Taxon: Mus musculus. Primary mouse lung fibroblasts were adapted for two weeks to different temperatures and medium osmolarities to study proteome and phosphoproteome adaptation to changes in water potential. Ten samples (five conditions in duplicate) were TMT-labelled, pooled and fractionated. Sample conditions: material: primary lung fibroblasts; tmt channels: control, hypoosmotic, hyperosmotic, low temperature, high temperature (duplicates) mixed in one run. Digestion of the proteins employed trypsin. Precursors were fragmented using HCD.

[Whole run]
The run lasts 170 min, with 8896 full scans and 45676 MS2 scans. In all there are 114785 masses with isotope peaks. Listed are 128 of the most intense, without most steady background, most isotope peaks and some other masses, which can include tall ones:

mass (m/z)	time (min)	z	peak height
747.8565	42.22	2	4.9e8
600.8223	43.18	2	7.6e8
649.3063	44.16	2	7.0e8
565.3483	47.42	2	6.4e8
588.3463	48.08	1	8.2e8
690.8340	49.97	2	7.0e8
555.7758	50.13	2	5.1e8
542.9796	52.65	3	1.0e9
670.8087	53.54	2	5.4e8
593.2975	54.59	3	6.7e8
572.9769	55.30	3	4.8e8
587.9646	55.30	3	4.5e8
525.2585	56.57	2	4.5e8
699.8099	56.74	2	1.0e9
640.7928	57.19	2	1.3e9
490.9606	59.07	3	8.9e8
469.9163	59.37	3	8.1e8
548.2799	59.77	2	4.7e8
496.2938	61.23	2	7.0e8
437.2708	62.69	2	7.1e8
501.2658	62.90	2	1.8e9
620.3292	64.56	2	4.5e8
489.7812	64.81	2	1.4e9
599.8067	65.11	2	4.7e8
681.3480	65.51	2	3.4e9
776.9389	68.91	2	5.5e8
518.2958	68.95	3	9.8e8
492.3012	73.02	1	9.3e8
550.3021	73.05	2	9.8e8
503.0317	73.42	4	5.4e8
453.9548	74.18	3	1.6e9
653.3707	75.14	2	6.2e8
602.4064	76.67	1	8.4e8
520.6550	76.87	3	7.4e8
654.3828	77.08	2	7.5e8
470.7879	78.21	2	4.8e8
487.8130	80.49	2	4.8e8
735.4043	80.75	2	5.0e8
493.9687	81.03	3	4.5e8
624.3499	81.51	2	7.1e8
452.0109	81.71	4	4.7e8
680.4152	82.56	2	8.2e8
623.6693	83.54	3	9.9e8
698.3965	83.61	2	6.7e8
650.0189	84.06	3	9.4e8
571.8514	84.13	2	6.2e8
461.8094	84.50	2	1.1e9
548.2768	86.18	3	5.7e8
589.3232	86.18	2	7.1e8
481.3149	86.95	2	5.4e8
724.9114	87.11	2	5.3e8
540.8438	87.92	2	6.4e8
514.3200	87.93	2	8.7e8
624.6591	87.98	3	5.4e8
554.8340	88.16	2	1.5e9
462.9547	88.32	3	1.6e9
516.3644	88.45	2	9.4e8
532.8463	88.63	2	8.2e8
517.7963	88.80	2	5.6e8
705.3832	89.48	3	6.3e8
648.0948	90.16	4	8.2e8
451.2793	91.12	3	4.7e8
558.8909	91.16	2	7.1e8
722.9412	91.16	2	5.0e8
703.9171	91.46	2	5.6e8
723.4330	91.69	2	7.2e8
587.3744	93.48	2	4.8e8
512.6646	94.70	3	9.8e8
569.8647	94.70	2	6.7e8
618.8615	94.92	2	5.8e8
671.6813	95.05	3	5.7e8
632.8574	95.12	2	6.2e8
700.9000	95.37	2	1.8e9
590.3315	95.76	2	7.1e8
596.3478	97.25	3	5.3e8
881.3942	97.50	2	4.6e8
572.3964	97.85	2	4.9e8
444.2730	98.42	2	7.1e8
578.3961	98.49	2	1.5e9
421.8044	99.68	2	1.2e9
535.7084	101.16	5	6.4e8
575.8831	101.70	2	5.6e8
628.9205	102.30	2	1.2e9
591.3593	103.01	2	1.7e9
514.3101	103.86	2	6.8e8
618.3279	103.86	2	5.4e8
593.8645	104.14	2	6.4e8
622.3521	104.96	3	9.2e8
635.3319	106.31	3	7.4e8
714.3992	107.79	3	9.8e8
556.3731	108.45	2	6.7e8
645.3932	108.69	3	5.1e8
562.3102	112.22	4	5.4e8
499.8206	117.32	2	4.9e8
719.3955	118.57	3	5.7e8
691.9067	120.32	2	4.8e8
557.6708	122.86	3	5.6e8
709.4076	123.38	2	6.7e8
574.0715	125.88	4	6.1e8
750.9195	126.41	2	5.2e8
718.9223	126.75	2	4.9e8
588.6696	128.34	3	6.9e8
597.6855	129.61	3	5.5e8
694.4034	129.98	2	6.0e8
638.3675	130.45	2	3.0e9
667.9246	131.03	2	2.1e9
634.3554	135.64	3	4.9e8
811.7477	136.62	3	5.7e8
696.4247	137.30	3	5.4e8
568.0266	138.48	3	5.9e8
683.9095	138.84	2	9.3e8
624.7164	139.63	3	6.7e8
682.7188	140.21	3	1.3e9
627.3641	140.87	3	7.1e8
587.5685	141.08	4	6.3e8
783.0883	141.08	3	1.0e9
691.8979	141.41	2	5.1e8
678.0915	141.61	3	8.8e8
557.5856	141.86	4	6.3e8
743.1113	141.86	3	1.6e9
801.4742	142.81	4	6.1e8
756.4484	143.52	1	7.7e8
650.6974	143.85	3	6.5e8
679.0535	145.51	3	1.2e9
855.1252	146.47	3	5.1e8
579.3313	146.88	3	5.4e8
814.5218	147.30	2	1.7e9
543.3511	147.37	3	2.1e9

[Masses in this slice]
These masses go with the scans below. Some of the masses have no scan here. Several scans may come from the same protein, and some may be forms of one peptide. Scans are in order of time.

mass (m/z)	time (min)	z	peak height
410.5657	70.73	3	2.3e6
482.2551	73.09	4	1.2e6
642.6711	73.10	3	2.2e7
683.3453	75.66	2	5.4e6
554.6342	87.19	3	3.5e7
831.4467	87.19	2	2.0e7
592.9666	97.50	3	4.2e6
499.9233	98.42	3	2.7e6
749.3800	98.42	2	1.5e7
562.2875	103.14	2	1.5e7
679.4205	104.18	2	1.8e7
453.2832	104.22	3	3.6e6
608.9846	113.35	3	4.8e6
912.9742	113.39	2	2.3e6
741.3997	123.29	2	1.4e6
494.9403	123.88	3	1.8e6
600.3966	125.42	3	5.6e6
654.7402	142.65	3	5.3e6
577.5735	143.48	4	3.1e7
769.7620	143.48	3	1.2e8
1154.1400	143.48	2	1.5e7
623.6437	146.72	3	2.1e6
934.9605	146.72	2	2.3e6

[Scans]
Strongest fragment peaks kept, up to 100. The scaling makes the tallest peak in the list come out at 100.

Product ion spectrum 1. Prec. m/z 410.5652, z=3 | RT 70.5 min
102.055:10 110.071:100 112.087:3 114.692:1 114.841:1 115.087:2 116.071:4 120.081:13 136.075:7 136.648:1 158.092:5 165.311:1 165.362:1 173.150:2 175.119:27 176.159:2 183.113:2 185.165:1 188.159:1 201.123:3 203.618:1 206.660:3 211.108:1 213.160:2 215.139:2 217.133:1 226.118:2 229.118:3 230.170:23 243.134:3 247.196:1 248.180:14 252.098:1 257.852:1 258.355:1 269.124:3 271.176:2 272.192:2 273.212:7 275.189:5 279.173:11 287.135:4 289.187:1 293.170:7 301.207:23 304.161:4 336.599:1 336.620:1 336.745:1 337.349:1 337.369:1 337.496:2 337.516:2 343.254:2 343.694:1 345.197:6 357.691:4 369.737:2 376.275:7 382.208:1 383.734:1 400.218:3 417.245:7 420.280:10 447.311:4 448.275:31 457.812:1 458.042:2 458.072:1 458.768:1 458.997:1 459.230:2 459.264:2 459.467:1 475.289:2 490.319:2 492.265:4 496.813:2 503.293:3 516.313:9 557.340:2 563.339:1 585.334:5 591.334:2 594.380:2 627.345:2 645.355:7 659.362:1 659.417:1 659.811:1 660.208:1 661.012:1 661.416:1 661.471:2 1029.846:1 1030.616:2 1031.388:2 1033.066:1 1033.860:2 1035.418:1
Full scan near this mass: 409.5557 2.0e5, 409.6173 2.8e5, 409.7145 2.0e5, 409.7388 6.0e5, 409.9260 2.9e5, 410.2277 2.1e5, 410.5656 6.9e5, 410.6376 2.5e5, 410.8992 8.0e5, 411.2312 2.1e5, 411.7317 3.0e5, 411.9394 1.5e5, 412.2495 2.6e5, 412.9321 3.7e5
Plausible peptides:
* (+229.16)-AFHEVLER - very high
From: EvC complex member EVC (Evc, P57680)
Peak assignments:
175.119	y1+
304.161	y2+
417.245	y3+
516.313	y4+
645.355	y5+
301.207	b1+
448.275	b2+
585.334	b3+
293.170	b3++
357.691	b4++
158.092	y1-NH3+
287.135	y2-NH3+
400.218	y3-NH3+
627.345	y5-H2O+
273.212	a1+
420.280	a2+
557.340	a3+
185.165	internal-VL-CO
201.123	internal-EV-CO
211.108	internal-EV-H2O
213.160	internal-VL
215.139	internal-LE-CO
229.118	internal-EV
243.134	internal-LE
102.055	imm E
110.071	imm H
112.087	imm R-NH3
120.081	imm F
230.170	cleaved tag

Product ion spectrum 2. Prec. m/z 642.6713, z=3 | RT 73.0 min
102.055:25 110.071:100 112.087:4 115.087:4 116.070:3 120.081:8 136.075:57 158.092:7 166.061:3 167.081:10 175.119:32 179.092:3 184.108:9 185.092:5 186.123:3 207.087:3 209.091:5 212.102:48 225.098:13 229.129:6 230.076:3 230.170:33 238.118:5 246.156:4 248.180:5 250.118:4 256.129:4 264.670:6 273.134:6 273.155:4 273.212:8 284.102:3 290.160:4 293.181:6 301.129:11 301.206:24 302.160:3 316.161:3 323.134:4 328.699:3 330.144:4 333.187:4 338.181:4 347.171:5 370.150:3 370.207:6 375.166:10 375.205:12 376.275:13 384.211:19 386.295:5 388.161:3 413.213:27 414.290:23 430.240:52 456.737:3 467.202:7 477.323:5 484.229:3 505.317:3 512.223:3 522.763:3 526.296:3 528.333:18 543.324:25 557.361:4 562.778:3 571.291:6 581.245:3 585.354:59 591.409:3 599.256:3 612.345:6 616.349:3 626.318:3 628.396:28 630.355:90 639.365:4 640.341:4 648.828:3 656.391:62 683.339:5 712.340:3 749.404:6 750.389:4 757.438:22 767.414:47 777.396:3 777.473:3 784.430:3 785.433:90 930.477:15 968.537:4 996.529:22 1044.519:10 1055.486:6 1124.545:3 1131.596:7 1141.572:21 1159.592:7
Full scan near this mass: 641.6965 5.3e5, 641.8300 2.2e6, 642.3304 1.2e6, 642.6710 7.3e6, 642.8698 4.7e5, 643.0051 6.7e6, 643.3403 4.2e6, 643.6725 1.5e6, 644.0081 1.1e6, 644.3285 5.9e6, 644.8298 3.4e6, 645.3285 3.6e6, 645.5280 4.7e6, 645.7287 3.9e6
Plausible peptides:
* (+229.16)-ALNGAEPNYHSLPSAR - very high
From: Ragulator complex protein LAMTOR1 (Lamtor1, Q9CQ22)
Peak assignments:
175.119	y1+
246.156	y2+
333.187	y3+
430.240	y4+
543.324	y5+
630.355	y6+
767.414	y7+
384.211	y7++
930.477	y8+
1044.519	y9+
522.763	y9++
1141.572	y10+
571.291	y10++
301.206	b1+
414.290	b2+
528.333	b3+
585.354	b4+
656.391	b5+
785.433	b6+
996.529	b8+
1159.592	b9+
648.828	b10++
158.092	y1-NH3+
229.129	y2-NH3+
316.161	y3-NH3+
413.213	y4-NH3+
526.296	y5-NH3+
612.345	y6-H2O+
749.404	y7-H2O+
750.389	y7-NH3+
375.205	y7-H2O++
456.737	y8-H2O++
1124.545	y10-NH3+
562.778	y10-NH3++
639.365	b5-NH3+
683.339	b11-H2O++
273.212	a1+
386.295	a2+
557.361	a4+
628.396	a5+
757.438	a6+
968.537	a8+
1131.596	a9+
167.081	internal-PS-H2O
184.108	internal-PN-CO
185.092	internal-PS
207.087	internal-HS-H2O
212.102	internal-PN
225.098	internal-HS
238.118	internal-PSA-H2O
256.129	internal-PSA
273.134	internal-YH-CO
301.129	internal-YH
338.181	internal-HSL
370.150	internal-YHS-H2O
375.166	internal-PNY
388.161	internal-YHS
512.223	internal-PNYH
599.256	internal-PNYHS
712.340	internal-PNYHSL
102.055	imm E
110.071	imm H
112.087	imm R-NH3
136.075	imm Y
230.170	cleaved tag

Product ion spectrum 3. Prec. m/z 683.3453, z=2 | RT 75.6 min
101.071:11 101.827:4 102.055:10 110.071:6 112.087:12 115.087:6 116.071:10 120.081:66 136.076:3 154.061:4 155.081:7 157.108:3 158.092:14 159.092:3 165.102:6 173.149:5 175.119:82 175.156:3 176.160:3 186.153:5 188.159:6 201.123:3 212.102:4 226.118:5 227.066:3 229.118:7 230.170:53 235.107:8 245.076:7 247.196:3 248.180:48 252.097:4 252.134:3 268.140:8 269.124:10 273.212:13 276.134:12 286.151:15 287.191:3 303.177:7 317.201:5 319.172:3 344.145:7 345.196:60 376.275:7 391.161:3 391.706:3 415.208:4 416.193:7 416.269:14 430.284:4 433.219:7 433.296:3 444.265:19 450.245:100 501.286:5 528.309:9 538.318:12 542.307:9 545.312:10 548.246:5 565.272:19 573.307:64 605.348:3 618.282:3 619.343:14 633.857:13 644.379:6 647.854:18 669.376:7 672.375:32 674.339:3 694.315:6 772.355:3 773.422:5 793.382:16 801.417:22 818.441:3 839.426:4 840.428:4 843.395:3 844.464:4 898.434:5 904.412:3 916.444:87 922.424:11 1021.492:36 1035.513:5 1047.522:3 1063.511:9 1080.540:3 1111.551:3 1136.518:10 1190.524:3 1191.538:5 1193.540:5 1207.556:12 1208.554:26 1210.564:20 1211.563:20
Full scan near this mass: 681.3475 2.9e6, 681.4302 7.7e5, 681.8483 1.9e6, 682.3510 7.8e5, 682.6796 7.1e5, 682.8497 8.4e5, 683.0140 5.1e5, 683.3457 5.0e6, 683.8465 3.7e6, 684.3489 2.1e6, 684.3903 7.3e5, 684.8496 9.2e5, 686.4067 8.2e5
Plausible peptides:
* (+229.16)-DVEVEDFQR - very high
From: Laminin subunit alpha-4 (Lama4, P97927)
Peak assignments:
175.119	y1+
303.177	y2+
450.245	y3+
565.272	y4+
694.315	y5+
793.382	y6+
922.424	y7+
1021.492	y8+
345.196	b1+
444.265	b2+
573.307	b3+
672.375	b4+
801.417	b5+
916.444	b6+
1063.511	b7+
157.108	y1-H2O+
158.092	y1-NH3+
286.151	y2-NH3+
433.219	y3-NH3+
548.246	y4-NH3+
904.412	y7-H2O+
898.434	b6-H2O+
317.201	a1+
416.269	a2+
545.312	a3+
644.379	a4+
773.422	a5+
1035.513	a7+
674.339	parent-H2O++
201.123	internal-VE-CO
227.066	internal-ED-H2O
229.118	internal-VE
245.076	internal-ED
276.134	internal-FQ
344.145	internal-VED
391.161	internal-DFQ
101.071	imm Q
102.055	imm E
112.087	imm R-NH3
120.081	imm F
230.170	cleaved tag

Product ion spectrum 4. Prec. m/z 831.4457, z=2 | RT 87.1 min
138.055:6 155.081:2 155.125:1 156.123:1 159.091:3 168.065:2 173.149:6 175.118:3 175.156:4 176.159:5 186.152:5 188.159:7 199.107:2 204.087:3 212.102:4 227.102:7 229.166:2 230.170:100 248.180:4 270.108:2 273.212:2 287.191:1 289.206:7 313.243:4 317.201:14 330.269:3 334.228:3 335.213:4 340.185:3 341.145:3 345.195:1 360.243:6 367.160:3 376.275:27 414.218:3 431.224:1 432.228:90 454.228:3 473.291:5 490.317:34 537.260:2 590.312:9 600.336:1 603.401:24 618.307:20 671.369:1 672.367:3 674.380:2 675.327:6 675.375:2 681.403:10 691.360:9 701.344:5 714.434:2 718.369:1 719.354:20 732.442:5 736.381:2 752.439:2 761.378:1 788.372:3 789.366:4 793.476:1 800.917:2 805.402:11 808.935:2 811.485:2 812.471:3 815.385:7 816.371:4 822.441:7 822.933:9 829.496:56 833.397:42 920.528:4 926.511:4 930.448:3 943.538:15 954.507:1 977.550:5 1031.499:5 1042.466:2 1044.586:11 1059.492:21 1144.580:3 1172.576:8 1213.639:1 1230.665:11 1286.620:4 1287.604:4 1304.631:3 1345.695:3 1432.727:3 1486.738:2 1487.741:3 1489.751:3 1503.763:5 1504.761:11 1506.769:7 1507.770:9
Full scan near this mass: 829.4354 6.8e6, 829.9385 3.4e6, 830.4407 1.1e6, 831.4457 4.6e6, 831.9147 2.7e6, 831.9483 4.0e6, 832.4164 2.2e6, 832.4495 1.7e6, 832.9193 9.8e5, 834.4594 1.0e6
Plausible peptides:
* (+229.16)-SDWTNPEINK(+229.16) - very high
From: ER membrane protein complex subunit 8 (Emc8, O70378)
Peak assignments:
376.275	y1+
490.317	y2+
603.401	y3+
732.442	y4+
829.496	y5+
943.538	y6+
1044.586	y7+
1230.665	y8+
1345.695	y9+
317.201	b1+
432.228	b2+
618.307	b3+
719.354	b4+
833.397	b5+
930.448	b6+
1059.492	b7+
1172.576	b8+
1286.620	b9+
473.291	y2-NH3+
714.434	y4-H2O+
811.485	y5-H2O+
812.471	y5-NH3+
926.511	y6-NH3+
1213.639	y8-NH3+
414.218	b2-H2O+
701.344	b4-H2O+
815.385	b5-H2O+
816.371	b5-NH3+
1042.466	b7-NH3+
289.206	a1+
590.312	a3+
691.360	a4+
805.402	a5+
1031.499	a7+
1144.580	a8+
822.441	parent-H2O++
822.933	parent-NH3++
199.107	internal-PE-CO
212.102	internal-NP
227.102	internal-PE
340.185	internal-PEI
341.145	internal-NPE
454.228	internal-NPEI
159.091	imm W
230.170	cleaved tag

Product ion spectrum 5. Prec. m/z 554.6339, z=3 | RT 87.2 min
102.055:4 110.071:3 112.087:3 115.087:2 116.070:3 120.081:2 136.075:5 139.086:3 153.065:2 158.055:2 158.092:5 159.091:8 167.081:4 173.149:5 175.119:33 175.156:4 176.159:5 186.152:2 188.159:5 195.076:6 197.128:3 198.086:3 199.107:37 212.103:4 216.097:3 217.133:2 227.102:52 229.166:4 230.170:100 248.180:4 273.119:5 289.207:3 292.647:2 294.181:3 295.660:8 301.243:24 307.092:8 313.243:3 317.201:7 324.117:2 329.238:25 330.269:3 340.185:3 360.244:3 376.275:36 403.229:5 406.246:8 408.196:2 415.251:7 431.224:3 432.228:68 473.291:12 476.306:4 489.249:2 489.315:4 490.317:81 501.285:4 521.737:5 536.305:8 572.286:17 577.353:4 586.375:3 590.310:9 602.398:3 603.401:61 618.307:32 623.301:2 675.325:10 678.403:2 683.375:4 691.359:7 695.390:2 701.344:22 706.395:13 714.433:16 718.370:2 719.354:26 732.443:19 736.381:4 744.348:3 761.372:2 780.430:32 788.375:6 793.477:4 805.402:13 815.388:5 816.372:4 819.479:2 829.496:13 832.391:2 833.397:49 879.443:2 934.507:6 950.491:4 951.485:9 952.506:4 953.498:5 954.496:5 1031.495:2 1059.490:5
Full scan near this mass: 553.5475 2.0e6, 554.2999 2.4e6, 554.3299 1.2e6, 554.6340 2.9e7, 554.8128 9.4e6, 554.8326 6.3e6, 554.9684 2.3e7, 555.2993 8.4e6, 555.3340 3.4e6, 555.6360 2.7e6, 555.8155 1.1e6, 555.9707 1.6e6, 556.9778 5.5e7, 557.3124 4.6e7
Same neutral mass as scan 4, at another charge and at about the same time. Recurring here: scan 4's b4+, b5+, b7+, y1+, y2+, y3+, y4+ and y5+.
Plausible peptides:
* (+229.16)-SDWTNPEINK(+229.16) - very high
From: ER membrane protein complex subunit 8 (Emc8, O70378)
Peak assignments:
376.275	y1+
490.317	y2+
603.401	y3+
732.443	y4+
829.496	y5+
415.251	y5++
317.201	b1+
432.228	b2+
618.307	b3+
719.354	b4+
833.397	b5+
1059.490	b7+
473.291	y2-NH3+
586.375	y3-NH3+
714.433	y4-H2O+
406.246	y5-H2O++
701.344	b4-H2O+
815.388	b5-H2O+
816.372	b5-NH3+
289.207	a1+
590.310	a3+
691.359	a4+
805.402	a5+
1031.495	a7+
198.086	internal-TN-H2O
199.107	internal-PE-CO
212.103	internal-NP
216.097	internal-TN
227.102	internal-PE
340.185	internal-PEI
102.055	imm E
159.091	imm W
230.170	cleaved tag

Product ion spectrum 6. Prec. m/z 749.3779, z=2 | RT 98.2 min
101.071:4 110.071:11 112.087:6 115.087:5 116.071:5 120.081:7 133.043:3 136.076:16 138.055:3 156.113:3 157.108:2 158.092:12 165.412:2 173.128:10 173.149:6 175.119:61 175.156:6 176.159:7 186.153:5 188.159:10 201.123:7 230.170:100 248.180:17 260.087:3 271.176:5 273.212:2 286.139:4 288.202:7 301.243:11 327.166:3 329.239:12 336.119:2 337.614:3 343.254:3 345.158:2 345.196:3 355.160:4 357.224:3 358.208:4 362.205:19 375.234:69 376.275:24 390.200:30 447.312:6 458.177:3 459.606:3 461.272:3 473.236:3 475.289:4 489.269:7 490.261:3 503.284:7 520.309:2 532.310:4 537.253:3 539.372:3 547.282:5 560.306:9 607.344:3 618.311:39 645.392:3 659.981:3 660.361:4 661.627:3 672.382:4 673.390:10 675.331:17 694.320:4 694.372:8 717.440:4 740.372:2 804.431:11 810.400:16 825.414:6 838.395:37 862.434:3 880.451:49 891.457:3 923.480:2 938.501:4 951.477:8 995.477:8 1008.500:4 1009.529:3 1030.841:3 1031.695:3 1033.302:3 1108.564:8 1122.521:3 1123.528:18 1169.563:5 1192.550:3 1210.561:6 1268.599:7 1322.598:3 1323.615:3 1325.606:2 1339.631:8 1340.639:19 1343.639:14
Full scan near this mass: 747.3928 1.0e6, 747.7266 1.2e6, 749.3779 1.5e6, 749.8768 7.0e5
Plausible peptides:
* (+229.16)-C(+57.02)LDGYIGDSIR - very high
From: Laminin subunit alpha-4 (Lama4, P97927)
Peak assignments:
175.119	y1+
288.202	y2+
375.234	y3+
490.261	y4+
547.282	y5+
660.361	y6+
880.451	y8+
995.477	y9+
1108.564	y10+
390.200	b1+
503.284	b2+
618.311	b3+
675.331	b4+
838.395	b5+
951.477	b6+
1008.500	b7+
1123.528	b8+
1210.561	b9+
157.108	y1-H2O+
158.092	y1-NH3+
271.176	y2-NH3+
357.224	y3-H2O+
358.208	y3-NH3+
473.236	y4-NH3+
862.434	y8-H2O+
1192.550	b9-H2O+
362.205	a1+
475.289	a2+
810.400	a5+
923.480	a6+
740.372	parent-H2O++
173.128	internal-SI-CO
201.123	internal-SI
260.087	internal-GDS
286.139	internal-LDG
336.119	internal-DGY
112.087	imm R-NH3
133.043	imm C(cam)
136.076	imm Y
230.170	cleaved tag

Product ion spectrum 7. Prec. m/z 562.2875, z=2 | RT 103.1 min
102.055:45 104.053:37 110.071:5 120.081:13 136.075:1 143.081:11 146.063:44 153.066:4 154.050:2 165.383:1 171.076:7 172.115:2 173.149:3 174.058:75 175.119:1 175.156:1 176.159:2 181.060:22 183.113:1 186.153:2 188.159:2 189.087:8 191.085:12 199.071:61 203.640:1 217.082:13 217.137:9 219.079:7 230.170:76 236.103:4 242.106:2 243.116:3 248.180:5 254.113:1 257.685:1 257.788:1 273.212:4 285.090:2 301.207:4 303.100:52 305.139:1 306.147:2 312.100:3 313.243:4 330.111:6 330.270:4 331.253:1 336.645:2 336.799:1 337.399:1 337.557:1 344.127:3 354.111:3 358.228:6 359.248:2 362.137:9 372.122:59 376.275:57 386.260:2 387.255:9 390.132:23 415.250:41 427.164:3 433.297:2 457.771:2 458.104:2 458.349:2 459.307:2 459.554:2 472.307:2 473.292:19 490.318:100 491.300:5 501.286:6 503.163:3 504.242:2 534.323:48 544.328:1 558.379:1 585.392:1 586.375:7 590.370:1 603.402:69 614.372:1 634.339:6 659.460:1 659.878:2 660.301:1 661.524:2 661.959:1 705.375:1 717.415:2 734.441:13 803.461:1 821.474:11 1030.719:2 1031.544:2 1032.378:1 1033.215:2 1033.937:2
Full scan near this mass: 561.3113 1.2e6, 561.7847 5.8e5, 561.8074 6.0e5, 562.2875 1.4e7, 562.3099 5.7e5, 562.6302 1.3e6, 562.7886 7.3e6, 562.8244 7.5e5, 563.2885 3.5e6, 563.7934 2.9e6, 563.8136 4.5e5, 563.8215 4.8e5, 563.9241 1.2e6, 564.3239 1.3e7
Plausible peptides:
* (+42.01)-MESMLNK(+229.16) - very high
From: SCY1-like protein 2 (Scyl2, Q8CFE4)
Peak assignments:
376.275	y1+
490.318	y2+
603.402	y3+
734.441	y4+
821.474	y5+
174.058	b1+
303.100	b2+
390.132	b3+
359.248	y1-NH3+
472.307	y2-H2O+
473.292	y2-NH3+
585.392	y3-H2O+
586.375	y3-NH3+
717.415	y4-NH3+
803.461	y5-H2O+
285.090	b2-H2O+
372.122	b3-H2O+
503.163	b4-H2O+
146.063	a1+
362.137	a3+
189.087	internal-ES-CO
191.085	internal-SM-CO
199.071	internal-ES-H2O
217.082	internal-ES
219.079	internal-SM
102.055	imm E
104.053	imm M
230.170	cleaved tag

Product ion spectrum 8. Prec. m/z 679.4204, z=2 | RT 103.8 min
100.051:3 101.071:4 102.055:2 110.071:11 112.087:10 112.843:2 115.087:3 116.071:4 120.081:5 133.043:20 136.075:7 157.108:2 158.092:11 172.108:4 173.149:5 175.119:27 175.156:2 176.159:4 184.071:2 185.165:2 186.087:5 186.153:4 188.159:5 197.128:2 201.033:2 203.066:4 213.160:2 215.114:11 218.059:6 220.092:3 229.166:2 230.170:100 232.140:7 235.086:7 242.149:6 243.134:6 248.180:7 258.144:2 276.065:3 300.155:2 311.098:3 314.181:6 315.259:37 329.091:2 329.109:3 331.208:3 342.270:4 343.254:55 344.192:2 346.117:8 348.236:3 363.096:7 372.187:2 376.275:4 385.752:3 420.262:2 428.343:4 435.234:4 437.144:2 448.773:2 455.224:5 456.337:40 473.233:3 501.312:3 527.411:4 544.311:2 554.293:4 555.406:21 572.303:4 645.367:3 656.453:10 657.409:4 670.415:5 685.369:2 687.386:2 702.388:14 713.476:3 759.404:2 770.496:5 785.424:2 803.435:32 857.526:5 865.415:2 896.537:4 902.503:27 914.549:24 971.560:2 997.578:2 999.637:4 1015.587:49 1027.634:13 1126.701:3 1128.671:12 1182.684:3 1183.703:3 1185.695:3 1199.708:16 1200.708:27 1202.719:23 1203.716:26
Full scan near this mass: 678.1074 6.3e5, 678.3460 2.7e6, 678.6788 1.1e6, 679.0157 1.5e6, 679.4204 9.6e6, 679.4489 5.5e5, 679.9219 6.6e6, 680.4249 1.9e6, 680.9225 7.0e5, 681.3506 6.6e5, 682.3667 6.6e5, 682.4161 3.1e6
Plausible peptides:
* (+229.16)-ILVTGGSGLVGR - very high
From: GDP-L-fucose synthase (Gfus, P23591)
Peak assignments:
175.119	y1+
232.140	y2+
331.208	y3+
501.312	y5+
645.367	y7+
702.388	y8+
803.435	y9+
902.503	y10+
1015.587	y11+
343.254	b1+
456.337	b2+
555.406	b3+
656.453	b4+
713.476	b5+
770.496	b6+
857.526	b7+
914.549	b8+
1027.634	b9+
1126.701	b10+
157.108	y1-H2O+
158.092	y1-NH3+
215.114	y2-NH3+
314.181	y3-NH3+
785.424	y9-H2O+
997.578	y11-H2O+
896.537	b8-H2O+
315.259	a1+
428.343	a2+
527.411	a3+
999.637	a9+
670.415	parent-H2O++
185.165	internal-LV-CO
213.160	internal-LV
258.144	internal-VTG
112.087	imm R-NH3
230.170	cleaved tag

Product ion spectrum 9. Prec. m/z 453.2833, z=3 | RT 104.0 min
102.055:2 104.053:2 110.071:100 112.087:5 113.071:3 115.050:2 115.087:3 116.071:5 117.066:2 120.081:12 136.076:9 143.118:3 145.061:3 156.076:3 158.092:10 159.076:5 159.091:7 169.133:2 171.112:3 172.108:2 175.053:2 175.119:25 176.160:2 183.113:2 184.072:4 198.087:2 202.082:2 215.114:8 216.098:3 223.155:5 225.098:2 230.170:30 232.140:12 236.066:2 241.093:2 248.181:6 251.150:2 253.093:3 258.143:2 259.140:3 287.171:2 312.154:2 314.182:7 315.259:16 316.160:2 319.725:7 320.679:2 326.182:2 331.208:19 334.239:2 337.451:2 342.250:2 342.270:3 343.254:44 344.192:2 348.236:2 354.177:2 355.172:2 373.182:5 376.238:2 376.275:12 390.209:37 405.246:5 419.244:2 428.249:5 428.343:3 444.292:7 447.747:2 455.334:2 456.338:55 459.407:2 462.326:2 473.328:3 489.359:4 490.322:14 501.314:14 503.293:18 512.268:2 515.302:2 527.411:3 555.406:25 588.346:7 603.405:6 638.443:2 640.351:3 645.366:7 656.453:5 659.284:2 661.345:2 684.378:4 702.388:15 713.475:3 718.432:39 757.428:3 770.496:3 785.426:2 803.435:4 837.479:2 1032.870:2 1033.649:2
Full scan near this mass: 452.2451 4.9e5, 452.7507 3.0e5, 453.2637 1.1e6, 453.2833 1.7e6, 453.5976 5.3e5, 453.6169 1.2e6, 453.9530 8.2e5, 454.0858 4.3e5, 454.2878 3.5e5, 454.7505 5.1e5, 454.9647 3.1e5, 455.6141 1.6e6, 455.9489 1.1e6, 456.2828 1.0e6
Same neutral mass as scan 8, at another charge and at about the same time. The peaks in common include that scan's b6+, y1+, y2+, y3+, y5+, y7+, y8+ and y9+.
Plausible peptides:
* (+229.16)-ILVTGGSGLVGR - very high
From: GDP-L-fucose synthase (Gfus, P23591)
Peak assignments:
175.119	y1+
232.140	y2+
331.208	y3+
444.292	y4+
501.314	y5+
588.346	y6+
645.366	y7+
702.388	y8+
803.435	y9+
343.254	b1+
456.338	b2+
555.406	b3+
656.453	b4+
713.475	b5+
770.496	b6+
158.092	y1-NH3+
215.114	y2-NH3+
314.182	y3-NH3+
684.378	y8-H2O+
785.426	y9-H2O+
638.443	b4-H2O+
315.259	a1+
428.343	a2+
527.411	a3+
184.072	internal-GGS-H2O
198.087	internal-TGG-H2O
202.082	internal-GGS
216.098	internal-TGG
258.143	internal-VTG
112.087	imm R-NH3
230.170	cleaved tag

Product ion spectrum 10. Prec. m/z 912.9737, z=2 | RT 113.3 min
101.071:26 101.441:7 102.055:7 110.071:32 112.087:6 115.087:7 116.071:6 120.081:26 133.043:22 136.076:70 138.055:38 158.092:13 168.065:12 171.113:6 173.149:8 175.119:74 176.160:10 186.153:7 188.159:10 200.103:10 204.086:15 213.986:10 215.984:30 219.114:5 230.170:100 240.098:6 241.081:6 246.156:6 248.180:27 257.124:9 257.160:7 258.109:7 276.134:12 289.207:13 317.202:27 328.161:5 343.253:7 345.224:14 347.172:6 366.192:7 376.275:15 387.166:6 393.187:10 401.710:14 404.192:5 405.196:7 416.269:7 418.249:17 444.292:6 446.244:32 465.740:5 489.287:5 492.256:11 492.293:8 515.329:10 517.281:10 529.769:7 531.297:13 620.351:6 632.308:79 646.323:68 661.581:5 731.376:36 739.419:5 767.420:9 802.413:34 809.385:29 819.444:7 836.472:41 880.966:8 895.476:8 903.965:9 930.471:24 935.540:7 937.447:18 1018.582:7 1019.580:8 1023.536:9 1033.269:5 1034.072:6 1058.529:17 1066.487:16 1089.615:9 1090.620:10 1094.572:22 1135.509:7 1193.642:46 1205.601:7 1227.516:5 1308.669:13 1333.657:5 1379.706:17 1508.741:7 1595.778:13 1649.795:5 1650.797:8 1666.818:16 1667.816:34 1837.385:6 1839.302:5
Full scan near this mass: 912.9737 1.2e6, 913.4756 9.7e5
Plausible peptides:
* (+229.16)-SEADVAQQFQFAVR - very high
From: Gamma-tubulin complex component 3 (Tubgcp3, P58854)
Peak assignments:
175.119	y1+
345.224	y3+
492.293	y4+
620.351	y5+
767.420	y6+
895.476	y7+
1023.536	y8+
1094.572	y9+
1193.642	y10+
1308.669	y11+
1379.706	y12+
1508.741	y13+
317.202	b1+
446.244	b2+
517.281	b3+
632.308	b4+
731.376	b5+
802.413	b6+
930.471	b7+
1058.529	b8+
1205.601	b9+
1333.657	b10+
158.092	y1-NH3+
257.160	y2-NH3+
646.323	y11-NH3++
289.207	a1+
418.249	a2+
489.287	a3+
903.965	parent-H2O++
171.113	internal-VA
200.103	internal-AQ
219.114	internal-FA
257.124	internal-QQ
276.134	internal-QF
328.161	internal-AQQ
347.172	internal-QFA
404.192	internal-QQF
101.071	imm Q
102.055	imm E
112.087	imm R-NH3
120.081	imm F
230.170	cleaved tag

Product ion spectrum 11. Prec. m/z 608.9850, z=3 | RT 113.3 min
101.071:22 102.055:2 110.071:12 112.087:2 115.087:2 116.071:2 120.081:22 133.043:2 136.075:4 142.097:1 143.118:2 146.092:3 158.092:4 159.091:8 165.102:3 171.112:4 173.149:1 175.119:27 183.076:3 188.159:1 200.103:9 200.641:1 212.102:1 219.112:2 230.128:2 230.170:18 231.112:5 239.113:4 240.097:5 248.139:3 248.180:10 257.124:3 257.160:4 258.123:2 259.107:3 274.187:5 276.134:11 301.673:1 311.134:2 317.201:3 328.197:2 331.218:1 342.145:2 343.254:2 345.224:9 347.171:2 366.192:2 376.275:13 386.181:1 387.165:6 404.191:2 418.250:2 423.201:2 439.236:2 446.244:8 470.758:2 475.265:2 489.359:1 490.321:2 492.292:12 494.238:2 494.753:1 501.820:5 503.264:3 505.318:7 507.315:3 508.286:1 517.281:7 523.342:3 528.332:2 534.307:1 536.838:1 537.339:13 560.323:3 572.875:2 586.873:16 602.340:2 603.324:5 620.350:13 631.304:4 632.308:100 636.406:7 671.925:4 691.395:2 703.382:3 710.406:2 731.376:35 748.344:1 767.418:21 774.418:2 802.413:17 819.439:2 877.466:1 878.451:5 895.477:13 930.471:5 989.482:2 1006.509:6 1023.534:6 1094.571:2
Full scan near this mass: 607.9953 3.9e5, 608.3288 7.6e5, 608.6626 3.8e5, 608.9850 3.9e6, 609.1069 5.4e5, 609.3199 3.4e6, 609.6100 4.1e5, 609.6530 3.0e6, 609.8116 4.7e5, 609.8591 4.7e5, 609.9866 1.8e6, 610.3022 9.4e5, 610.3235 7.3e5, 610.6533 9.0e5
Same neutral mass as scan 10, in a different charge state and at about the same time. Shared peaks include scan 10's y1+, y3+, y4+, y5+, y6+, y7+, y8+ and y9+.
Plausible peptides:
* (+229.16)-SEADVAQQFQFAVR - very high
From: Gamma-tubulin complex component 3 (Tubgcp3, P58854)
Peak assignments:
175.119	y1+
274.187	y2+
345.224	y3+
492.292	y4+
620.350	y5+
767.418	y6+
895.477	y7+
1023.534	y8+
1094.571	y9+
317.201	b1+
446.244	b2+
517.281	b3+
632.308	b4+
731.376	b5+
802.413	b6+
930.471	b7+
158.092	y1-NH3+
257.160	y2-NH3+
328.197	y3-NH3+
475.265	y4-NH3+
603.324	y5-NH3+
878.451	y7-NH3+
1006.509	y8-NH3+
418.250	a2+
703.382	a5+
774.418	a6+
143.118	internal-VA-CO
171.112	internal-VA
200.103	internal-AQ
219.112	internal-FA
248.139	internal-QF-CO
257.124	internal-QQ
276.134	internal-QF
347.171	internal-QFA
404.191	internal-QQF
423.201	internal-FQF
494.238	internal-FQFA
101.071	imm Q
102.055	imm E
112.087	imm R-NH3
120.081	imm F
230.170	cleaved tag

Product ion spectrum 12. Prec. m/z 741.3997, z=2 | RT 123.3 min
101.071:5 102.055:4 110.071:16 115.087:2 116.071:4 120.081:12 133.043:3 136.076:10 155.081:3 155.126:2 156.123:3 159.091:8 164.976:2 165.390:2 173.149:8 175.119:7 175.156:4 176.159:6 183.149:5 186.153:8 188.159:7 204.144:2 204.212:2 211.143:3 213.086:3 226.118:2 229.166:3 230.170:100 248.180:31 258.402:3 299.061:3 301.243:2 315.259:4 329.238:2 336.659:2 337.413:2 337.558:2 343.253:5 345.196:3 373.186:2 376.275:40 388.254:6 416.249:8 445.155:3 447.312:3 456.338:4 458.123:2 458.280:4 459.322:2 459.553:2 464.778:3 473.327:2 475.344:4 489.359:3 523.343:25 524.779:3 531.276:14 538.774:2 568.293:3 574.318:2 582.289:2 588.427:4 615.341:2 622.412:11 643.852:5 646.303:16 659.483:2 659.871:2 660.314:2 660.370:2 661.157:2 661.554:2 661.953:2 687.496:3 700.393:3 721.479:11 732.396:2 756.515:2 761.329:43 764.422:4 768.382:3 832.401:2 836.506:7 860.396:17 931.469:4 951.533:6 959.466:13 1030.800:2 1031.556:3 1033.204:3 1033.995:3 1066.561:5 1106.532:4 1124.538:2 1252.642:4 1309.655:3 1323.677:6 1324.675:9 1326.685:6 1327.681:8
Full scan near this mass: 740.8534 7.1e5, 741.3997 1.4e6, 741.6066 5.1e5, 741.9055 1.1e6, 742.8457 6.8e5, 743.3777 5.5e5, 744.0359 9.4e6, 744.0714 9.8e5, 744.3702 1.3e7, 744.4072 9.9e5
Plausible peptides:
* (+229.16)-WDDDVVFK(+229.16) - high
From: Spliceosome-associated protein CWC15 homolog (Cwc15, Q9JHS9)
Peak assignments:
376.275	y1+
523.343	y2+
622.412	y3+
721.479	y4+
836.506	y5+
951.533	y6+
1066.561	y7+
416.249	b1+
531.276	b2+
646.303	b3+
761.329	b4+
860.396	b5+
959.466	b6+
1106.532	b7+
524.779	y7-H2O++
388.254	a1+
832.401	a5+
931.469	a6+
732.396	parent-H2O++
445.155	internal-DDDV
120.081	imm F
159.091	imm W
230.170	cleaved tag

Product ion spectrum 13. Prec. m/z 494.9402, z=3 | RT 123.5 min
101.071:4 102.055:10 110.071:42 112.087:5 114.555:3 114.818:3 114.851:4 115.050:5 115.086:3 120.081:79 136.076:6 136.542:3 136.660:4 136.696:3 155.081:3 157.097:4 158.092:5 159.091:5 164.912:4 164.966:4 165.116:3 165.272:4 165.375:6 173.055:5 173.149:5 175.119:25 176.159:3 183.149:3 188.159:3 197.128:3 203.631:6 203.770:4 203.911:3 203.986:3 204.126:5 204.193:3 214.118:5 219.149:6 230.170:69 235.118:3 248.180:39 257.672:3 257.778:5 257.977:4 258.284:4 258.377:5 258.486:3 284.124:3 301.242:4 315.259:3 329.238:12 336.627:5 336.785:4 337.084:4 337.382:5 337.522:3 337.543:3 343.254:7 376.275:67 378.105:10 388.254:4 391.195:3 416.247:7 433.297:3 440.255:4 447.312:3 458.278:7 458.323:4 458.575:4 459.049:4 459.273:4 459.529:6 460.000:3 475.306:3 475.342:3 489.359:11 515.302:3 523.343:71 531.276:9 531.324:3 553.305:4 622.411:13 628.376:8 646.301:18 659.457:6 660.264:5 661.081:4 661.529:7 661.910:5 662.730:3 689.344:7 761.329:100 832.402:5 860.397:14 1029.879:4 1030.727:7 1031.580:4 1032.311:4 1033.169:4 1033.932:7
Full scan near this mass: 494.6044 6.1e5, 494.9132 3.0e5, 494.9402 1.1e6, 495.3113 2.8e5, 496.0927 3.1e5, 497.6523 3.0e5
Plausible peptides:
* (+229.16)-WDDDVVFK(+229.16) with an M+1 precursor - very high
From: Spliceosome-associated protein CWC15 homolog (Cwc15, Q9JHS9)
Peak assignments:
376.275	y1+
523.343	y2+
622.411	y3+
416.247	b1+
531.276	b2+
646.301	b3+
761.329	b4+
860.397	b5+
388.254	a1+
832.402	a5+
120.081	imm F
159.091	imm W
230.170	cleaved tag

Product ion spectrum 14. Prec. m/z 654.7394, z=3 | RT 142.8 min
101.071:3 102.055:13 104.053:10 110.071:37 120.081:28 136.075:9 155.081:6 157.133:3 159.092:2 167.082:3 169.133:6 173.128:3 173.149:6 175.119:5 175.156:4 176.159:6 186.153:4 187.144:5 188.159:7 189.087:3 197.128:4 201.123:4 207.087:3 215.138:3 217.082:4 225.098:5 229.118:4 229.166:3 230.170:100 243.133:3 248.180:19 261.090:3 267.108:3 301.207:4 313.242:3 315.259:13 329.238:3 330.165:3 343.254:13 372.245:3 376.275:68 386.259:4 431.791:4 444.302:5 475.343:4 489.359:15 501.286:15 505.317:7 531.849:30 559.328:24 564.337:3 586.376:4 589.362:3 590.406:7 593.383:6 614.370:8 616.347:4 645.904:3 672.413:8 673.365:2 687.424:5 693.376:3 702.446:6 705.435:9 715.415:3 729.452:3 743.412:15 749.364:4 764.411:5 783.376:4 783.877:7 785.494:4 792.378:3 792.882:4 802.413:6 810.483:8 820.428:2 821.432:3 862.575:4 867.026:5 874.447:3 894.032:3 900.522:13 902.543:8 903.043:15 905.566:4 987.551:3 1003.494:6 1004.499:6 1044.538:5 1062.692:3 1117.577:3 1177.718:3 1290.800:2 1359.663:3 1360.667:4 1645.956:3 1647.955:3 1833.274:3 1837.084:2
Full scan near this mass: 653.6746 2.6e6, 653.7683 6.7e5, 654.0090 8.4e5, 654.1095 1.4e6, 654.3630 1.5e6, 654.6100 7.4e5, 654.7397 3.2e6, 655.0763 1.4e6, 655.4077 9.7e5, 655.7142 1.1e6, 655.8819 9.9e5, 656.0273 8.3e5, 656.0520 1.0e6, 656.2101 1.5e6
Plausible peptides:
* (+229.16)-ITDILDSIK(+229.16)EK(+229.16) - very high
From: Carbonic anhydrase 13 (Ca13, Q9D6N1)
Peak assignments:
376.275	y1+
505.317	y2+
862.575	y3+
431.791	y3++
1062.692	y5+
531.849	y5++
1177.718	y6+
589.362	y6++
1290.800	y7+
645.904	y7++
702.446	y8++
810.483	y10++
343.254	b1+
444.302	b2+
559.328	b3+
672.413	b4+
785.494	b5+
900.522	b6+
987.551	b7+
729.452	b9++
315.259	a1+
330.165	internal-TDI
687.424	internal-SIK(+229.16)E
102.055	imm E
230.170	cleaved tag
Probably co-isolated: (+229.16)-AAELEMELNEHSLVIDTLK(+229.16), charge 4, m/z 654.11; its peaks: b2+ 372.245, y2+ 489.359, b3+ 501.286, y3+ 590.406, b4+ 614.370, y4+ 705.435, b5+ 743.412, b6+ 874.447, b7+ 1003.494, b10+ 1359.663

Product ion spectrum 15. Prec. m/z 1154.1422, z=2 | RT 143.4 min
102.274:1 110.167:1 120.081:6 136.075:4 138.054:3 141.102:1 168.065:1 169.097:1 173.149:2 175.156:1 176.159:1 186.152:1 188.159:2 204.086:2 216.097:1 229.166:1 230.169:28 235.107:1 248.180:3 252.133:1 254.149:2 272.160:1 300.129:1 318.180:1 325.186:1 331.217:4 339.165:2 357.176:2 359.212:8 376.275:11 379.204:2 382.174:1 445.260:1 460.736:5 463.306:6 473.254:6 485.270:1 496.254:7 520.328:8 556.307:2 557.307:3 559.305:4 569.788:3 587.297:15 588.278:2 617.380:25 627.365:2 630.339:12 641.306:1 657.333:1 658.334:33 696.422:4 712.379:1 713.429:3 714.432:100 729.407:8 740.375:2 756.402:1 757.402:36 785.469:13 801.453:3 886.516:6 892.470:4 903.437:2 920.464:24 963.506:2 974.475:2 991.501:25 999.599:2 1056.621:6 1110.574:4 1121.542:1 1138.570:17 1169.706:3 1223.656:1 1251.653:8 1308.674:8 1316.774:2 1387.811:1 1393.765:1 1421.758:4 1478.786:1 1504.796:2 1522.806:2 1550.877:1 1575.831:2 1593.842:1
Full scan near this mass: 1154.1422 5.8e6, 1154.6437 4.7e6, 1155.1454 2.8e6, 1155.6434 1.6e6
Plausible peptides:
* (+229.16)-ENNAVYAFLGLTAPPGSK(+229.16) - very high
From: Adapter Sh3bgrl (Sh3bgrl, Q9JJU8)
Peak assignments:
376.275	y1+
463.306	y2+
520.328	y3+
617.380	y4+
714.432	y5+
785.469	y6+
886.516	y7+
999.599	y8+
1056.621	y9+
1169.706	y10+
1316.774	y11+
1387.811	y12+
1550.877	y13+
359.212	b1+
473.254	b2+
587.297	b3+
658.334	b4+
757.402	b5+
920.464	b6+
991.501	b7+
1138.570	b8+
1251.653	b9+
1308.674	b10+
1421.758	b11+
1522.806	b12+
1593.842	b13+
696.422	y5-H2O+
641.306	b4-NH3+
740.375	b5-NH3+
903.437	b6-NH3+
974.475	b7-NH3+
1121.542	b8-NH3+
1504.796	b12-H2O+
1575.831	b13-H2O+
331.217	a1+
445.260	a2+
559.305	a3+
630.339	a4+
729.407	a5+
892.470	a6+
963.506	a7+
1110.574	a8+
1223.656	a9+
1393.765	a11+
141.102	internal-AP-CO
169.097	internal-AP
235.107	internal-YA
252.133	internal-PPG
254.149	internal-GLT-H2O
272.160	internal-GLT
300.129	internal-NNA
318.180	internal-FLG
339.165	internal-PPGS
382.174	internal-YAF
120.081	imm F
136.075	imm Y
230.169	cleaved tag

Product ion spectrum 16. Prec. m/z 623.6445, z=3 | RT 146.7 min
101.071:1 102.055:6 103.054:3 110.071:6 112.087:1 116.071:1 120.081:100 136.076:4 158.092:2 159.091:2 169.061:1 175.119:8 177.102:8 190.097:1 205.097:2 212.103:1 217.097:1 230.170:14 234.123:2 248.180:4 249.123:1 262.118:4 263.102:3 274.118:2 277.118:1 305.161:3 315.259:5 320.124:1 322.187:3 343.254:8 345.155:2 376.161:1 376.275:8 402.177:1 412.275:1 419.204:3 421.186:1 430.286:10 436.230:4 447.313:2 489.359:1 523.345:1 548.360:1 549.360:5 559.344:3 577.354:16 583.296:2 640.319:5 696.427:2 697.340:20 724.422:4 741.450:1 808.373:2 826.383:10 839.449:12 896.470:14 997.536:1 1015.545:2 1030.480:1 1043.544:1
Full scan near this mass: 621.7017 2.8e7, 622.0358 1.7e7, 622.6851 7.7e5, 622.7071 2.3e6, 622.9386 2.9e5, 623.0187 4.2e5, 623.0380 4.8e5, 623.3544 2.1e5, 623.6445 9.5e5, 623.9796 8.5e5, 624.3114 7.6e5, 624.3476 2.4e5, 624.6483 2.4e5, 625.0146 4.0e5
Plausible peptides:
* (+229.16)-ISFFDGFEGGFNFR - very high
From: Laminin subunit alpha-4 (Lama4, P97927)
Peak assignments:
175.119	y1+
322.187	y2+
436.230	y3+
583.296	y4+
640.319	y5+
697.340	y6+
826.383	y7+
1030.480	y9+
343.254	b1+
430.286	b2+
577.354	b3+
724.422	b4+
839.449	b5+
896.470	b6+
1043.544	b7+
158.092	y1-NH3+
305.161	y2-NH3+
419.204	y3-NH3+
808.373	y7-H2O+
412.275	b2-H2O+
559.344	b3-H2O+
315.259	a1+
549.360	a3+
696.427	a4+
1015.545	a7+
177.102	internal-GF-CO
205.097	internal-GF
234.123	internal-FN-CO
249.123	internal-FE-CO
262.118	internal-FN
263.102	internal-FD
277.118	internal-FE
320.124	internal-FDG
376.161	internal-GGFN
102.055	imm E
112.087	imm R-NH3
120.081	imm F
230.170	cleaved tag

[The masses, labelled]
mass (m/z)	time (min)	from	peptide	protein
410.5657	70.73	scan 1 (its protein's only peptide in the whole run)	(+229.16)-AFHEVLER	Evc (rests on one peptide)
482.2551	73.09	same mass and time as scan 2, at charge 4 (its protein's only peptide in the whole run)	(+229.16)-ALNGAEPNYHSLPSAR	Lamtor1 (rests on one peptide)
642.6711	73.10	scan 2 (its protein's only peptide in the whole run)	(+229.16)-ALNGAEPNYHSLPSAR	Lamtor1 (rests on one peptide)
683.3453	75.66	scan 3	(+229.16)-DVEVEDFQR	Lama4
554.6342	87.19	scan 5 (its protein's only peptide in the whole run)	(+229.16)-SDWTNPEINK(+229.16)	Emc8 (rests on one peptide)
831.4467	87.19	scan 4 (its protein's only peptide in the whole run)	(+229.16)-SDWTNPEINK(+229.16)	Emc8 (rests on one peptide)
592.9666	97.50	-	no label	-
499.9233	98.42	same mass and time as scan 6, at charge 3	(+229.16)-C(+57.02)LDGYIGDSIR	Lama4
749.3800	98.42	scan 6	(+229.16)-C(+57.02)LDGYIGDSIR	Lama4
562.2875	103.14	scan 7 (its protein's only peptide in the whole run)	(+42.01)-MESMLNK(+229.16)	Scyl2 (rests on one peptide)
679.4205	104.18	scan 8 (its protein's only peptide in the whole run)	(+229.16)-ILVTGGSGLVGR	Gfus (rests on one peptide)
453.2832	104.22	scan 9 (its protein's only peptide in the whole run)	(+229.16)-ILVTGGSGLVGR	Gfus (rests on one peptide)
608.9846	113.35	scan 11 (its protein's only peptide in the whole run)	(+229.16)-SEADVAQQFQFAVR	Tubgcp3 (rests on one peptide)
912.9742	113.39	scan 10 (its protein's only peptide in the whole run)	(+229.16)-SEADVAQQFQFAVR	Tubgcp3 (rests on one peptide)
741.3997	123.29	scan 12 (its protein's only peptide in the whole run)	(+229.16)-WDDDVVFK(+229.16)	Cwc15 (rests on one peptide)
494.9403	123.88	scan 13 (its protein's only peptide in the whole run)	(+229.16)-WDDDVVFK(+229.16) with an M+1 precursor	Cwc15 (rests on one peptide)
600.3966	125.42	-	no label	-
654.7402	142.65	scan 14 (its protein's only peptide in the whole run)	(+229.16)-ITDILDSIK(+229.16)EK(+229.16)	Ca13 (rests on one peptide)
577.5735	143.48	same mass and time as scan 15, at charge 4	(+229.16)-ENNAVYAFLGLTAPPGSK(+229.16)	Sh3bgrl
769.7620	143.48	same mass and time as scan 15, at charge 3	(+229.16)-ENNAVYAFLGLTAPPGSK(+229.16)	Sh3bgrl
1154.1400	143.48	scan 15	(+229.16)-ENNAVYAFLGLTAPPGSK(+229.16)	Sh3bgrl
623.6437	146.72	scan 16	(+229.16)-ISFFDGFEGGFNFR	Lama4
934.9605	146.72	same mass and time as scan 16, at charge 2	(+229.16)-ISFFDGFEGGFNFR	Lama4

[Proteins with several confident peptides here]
- Scans 3, 6 and 16: 3 peptides of Laminin subunit alpha-4 (Lama4, P97927). These scans cover residues 113-123, 1246-1259 and 1377-1385 of its 1816 residues.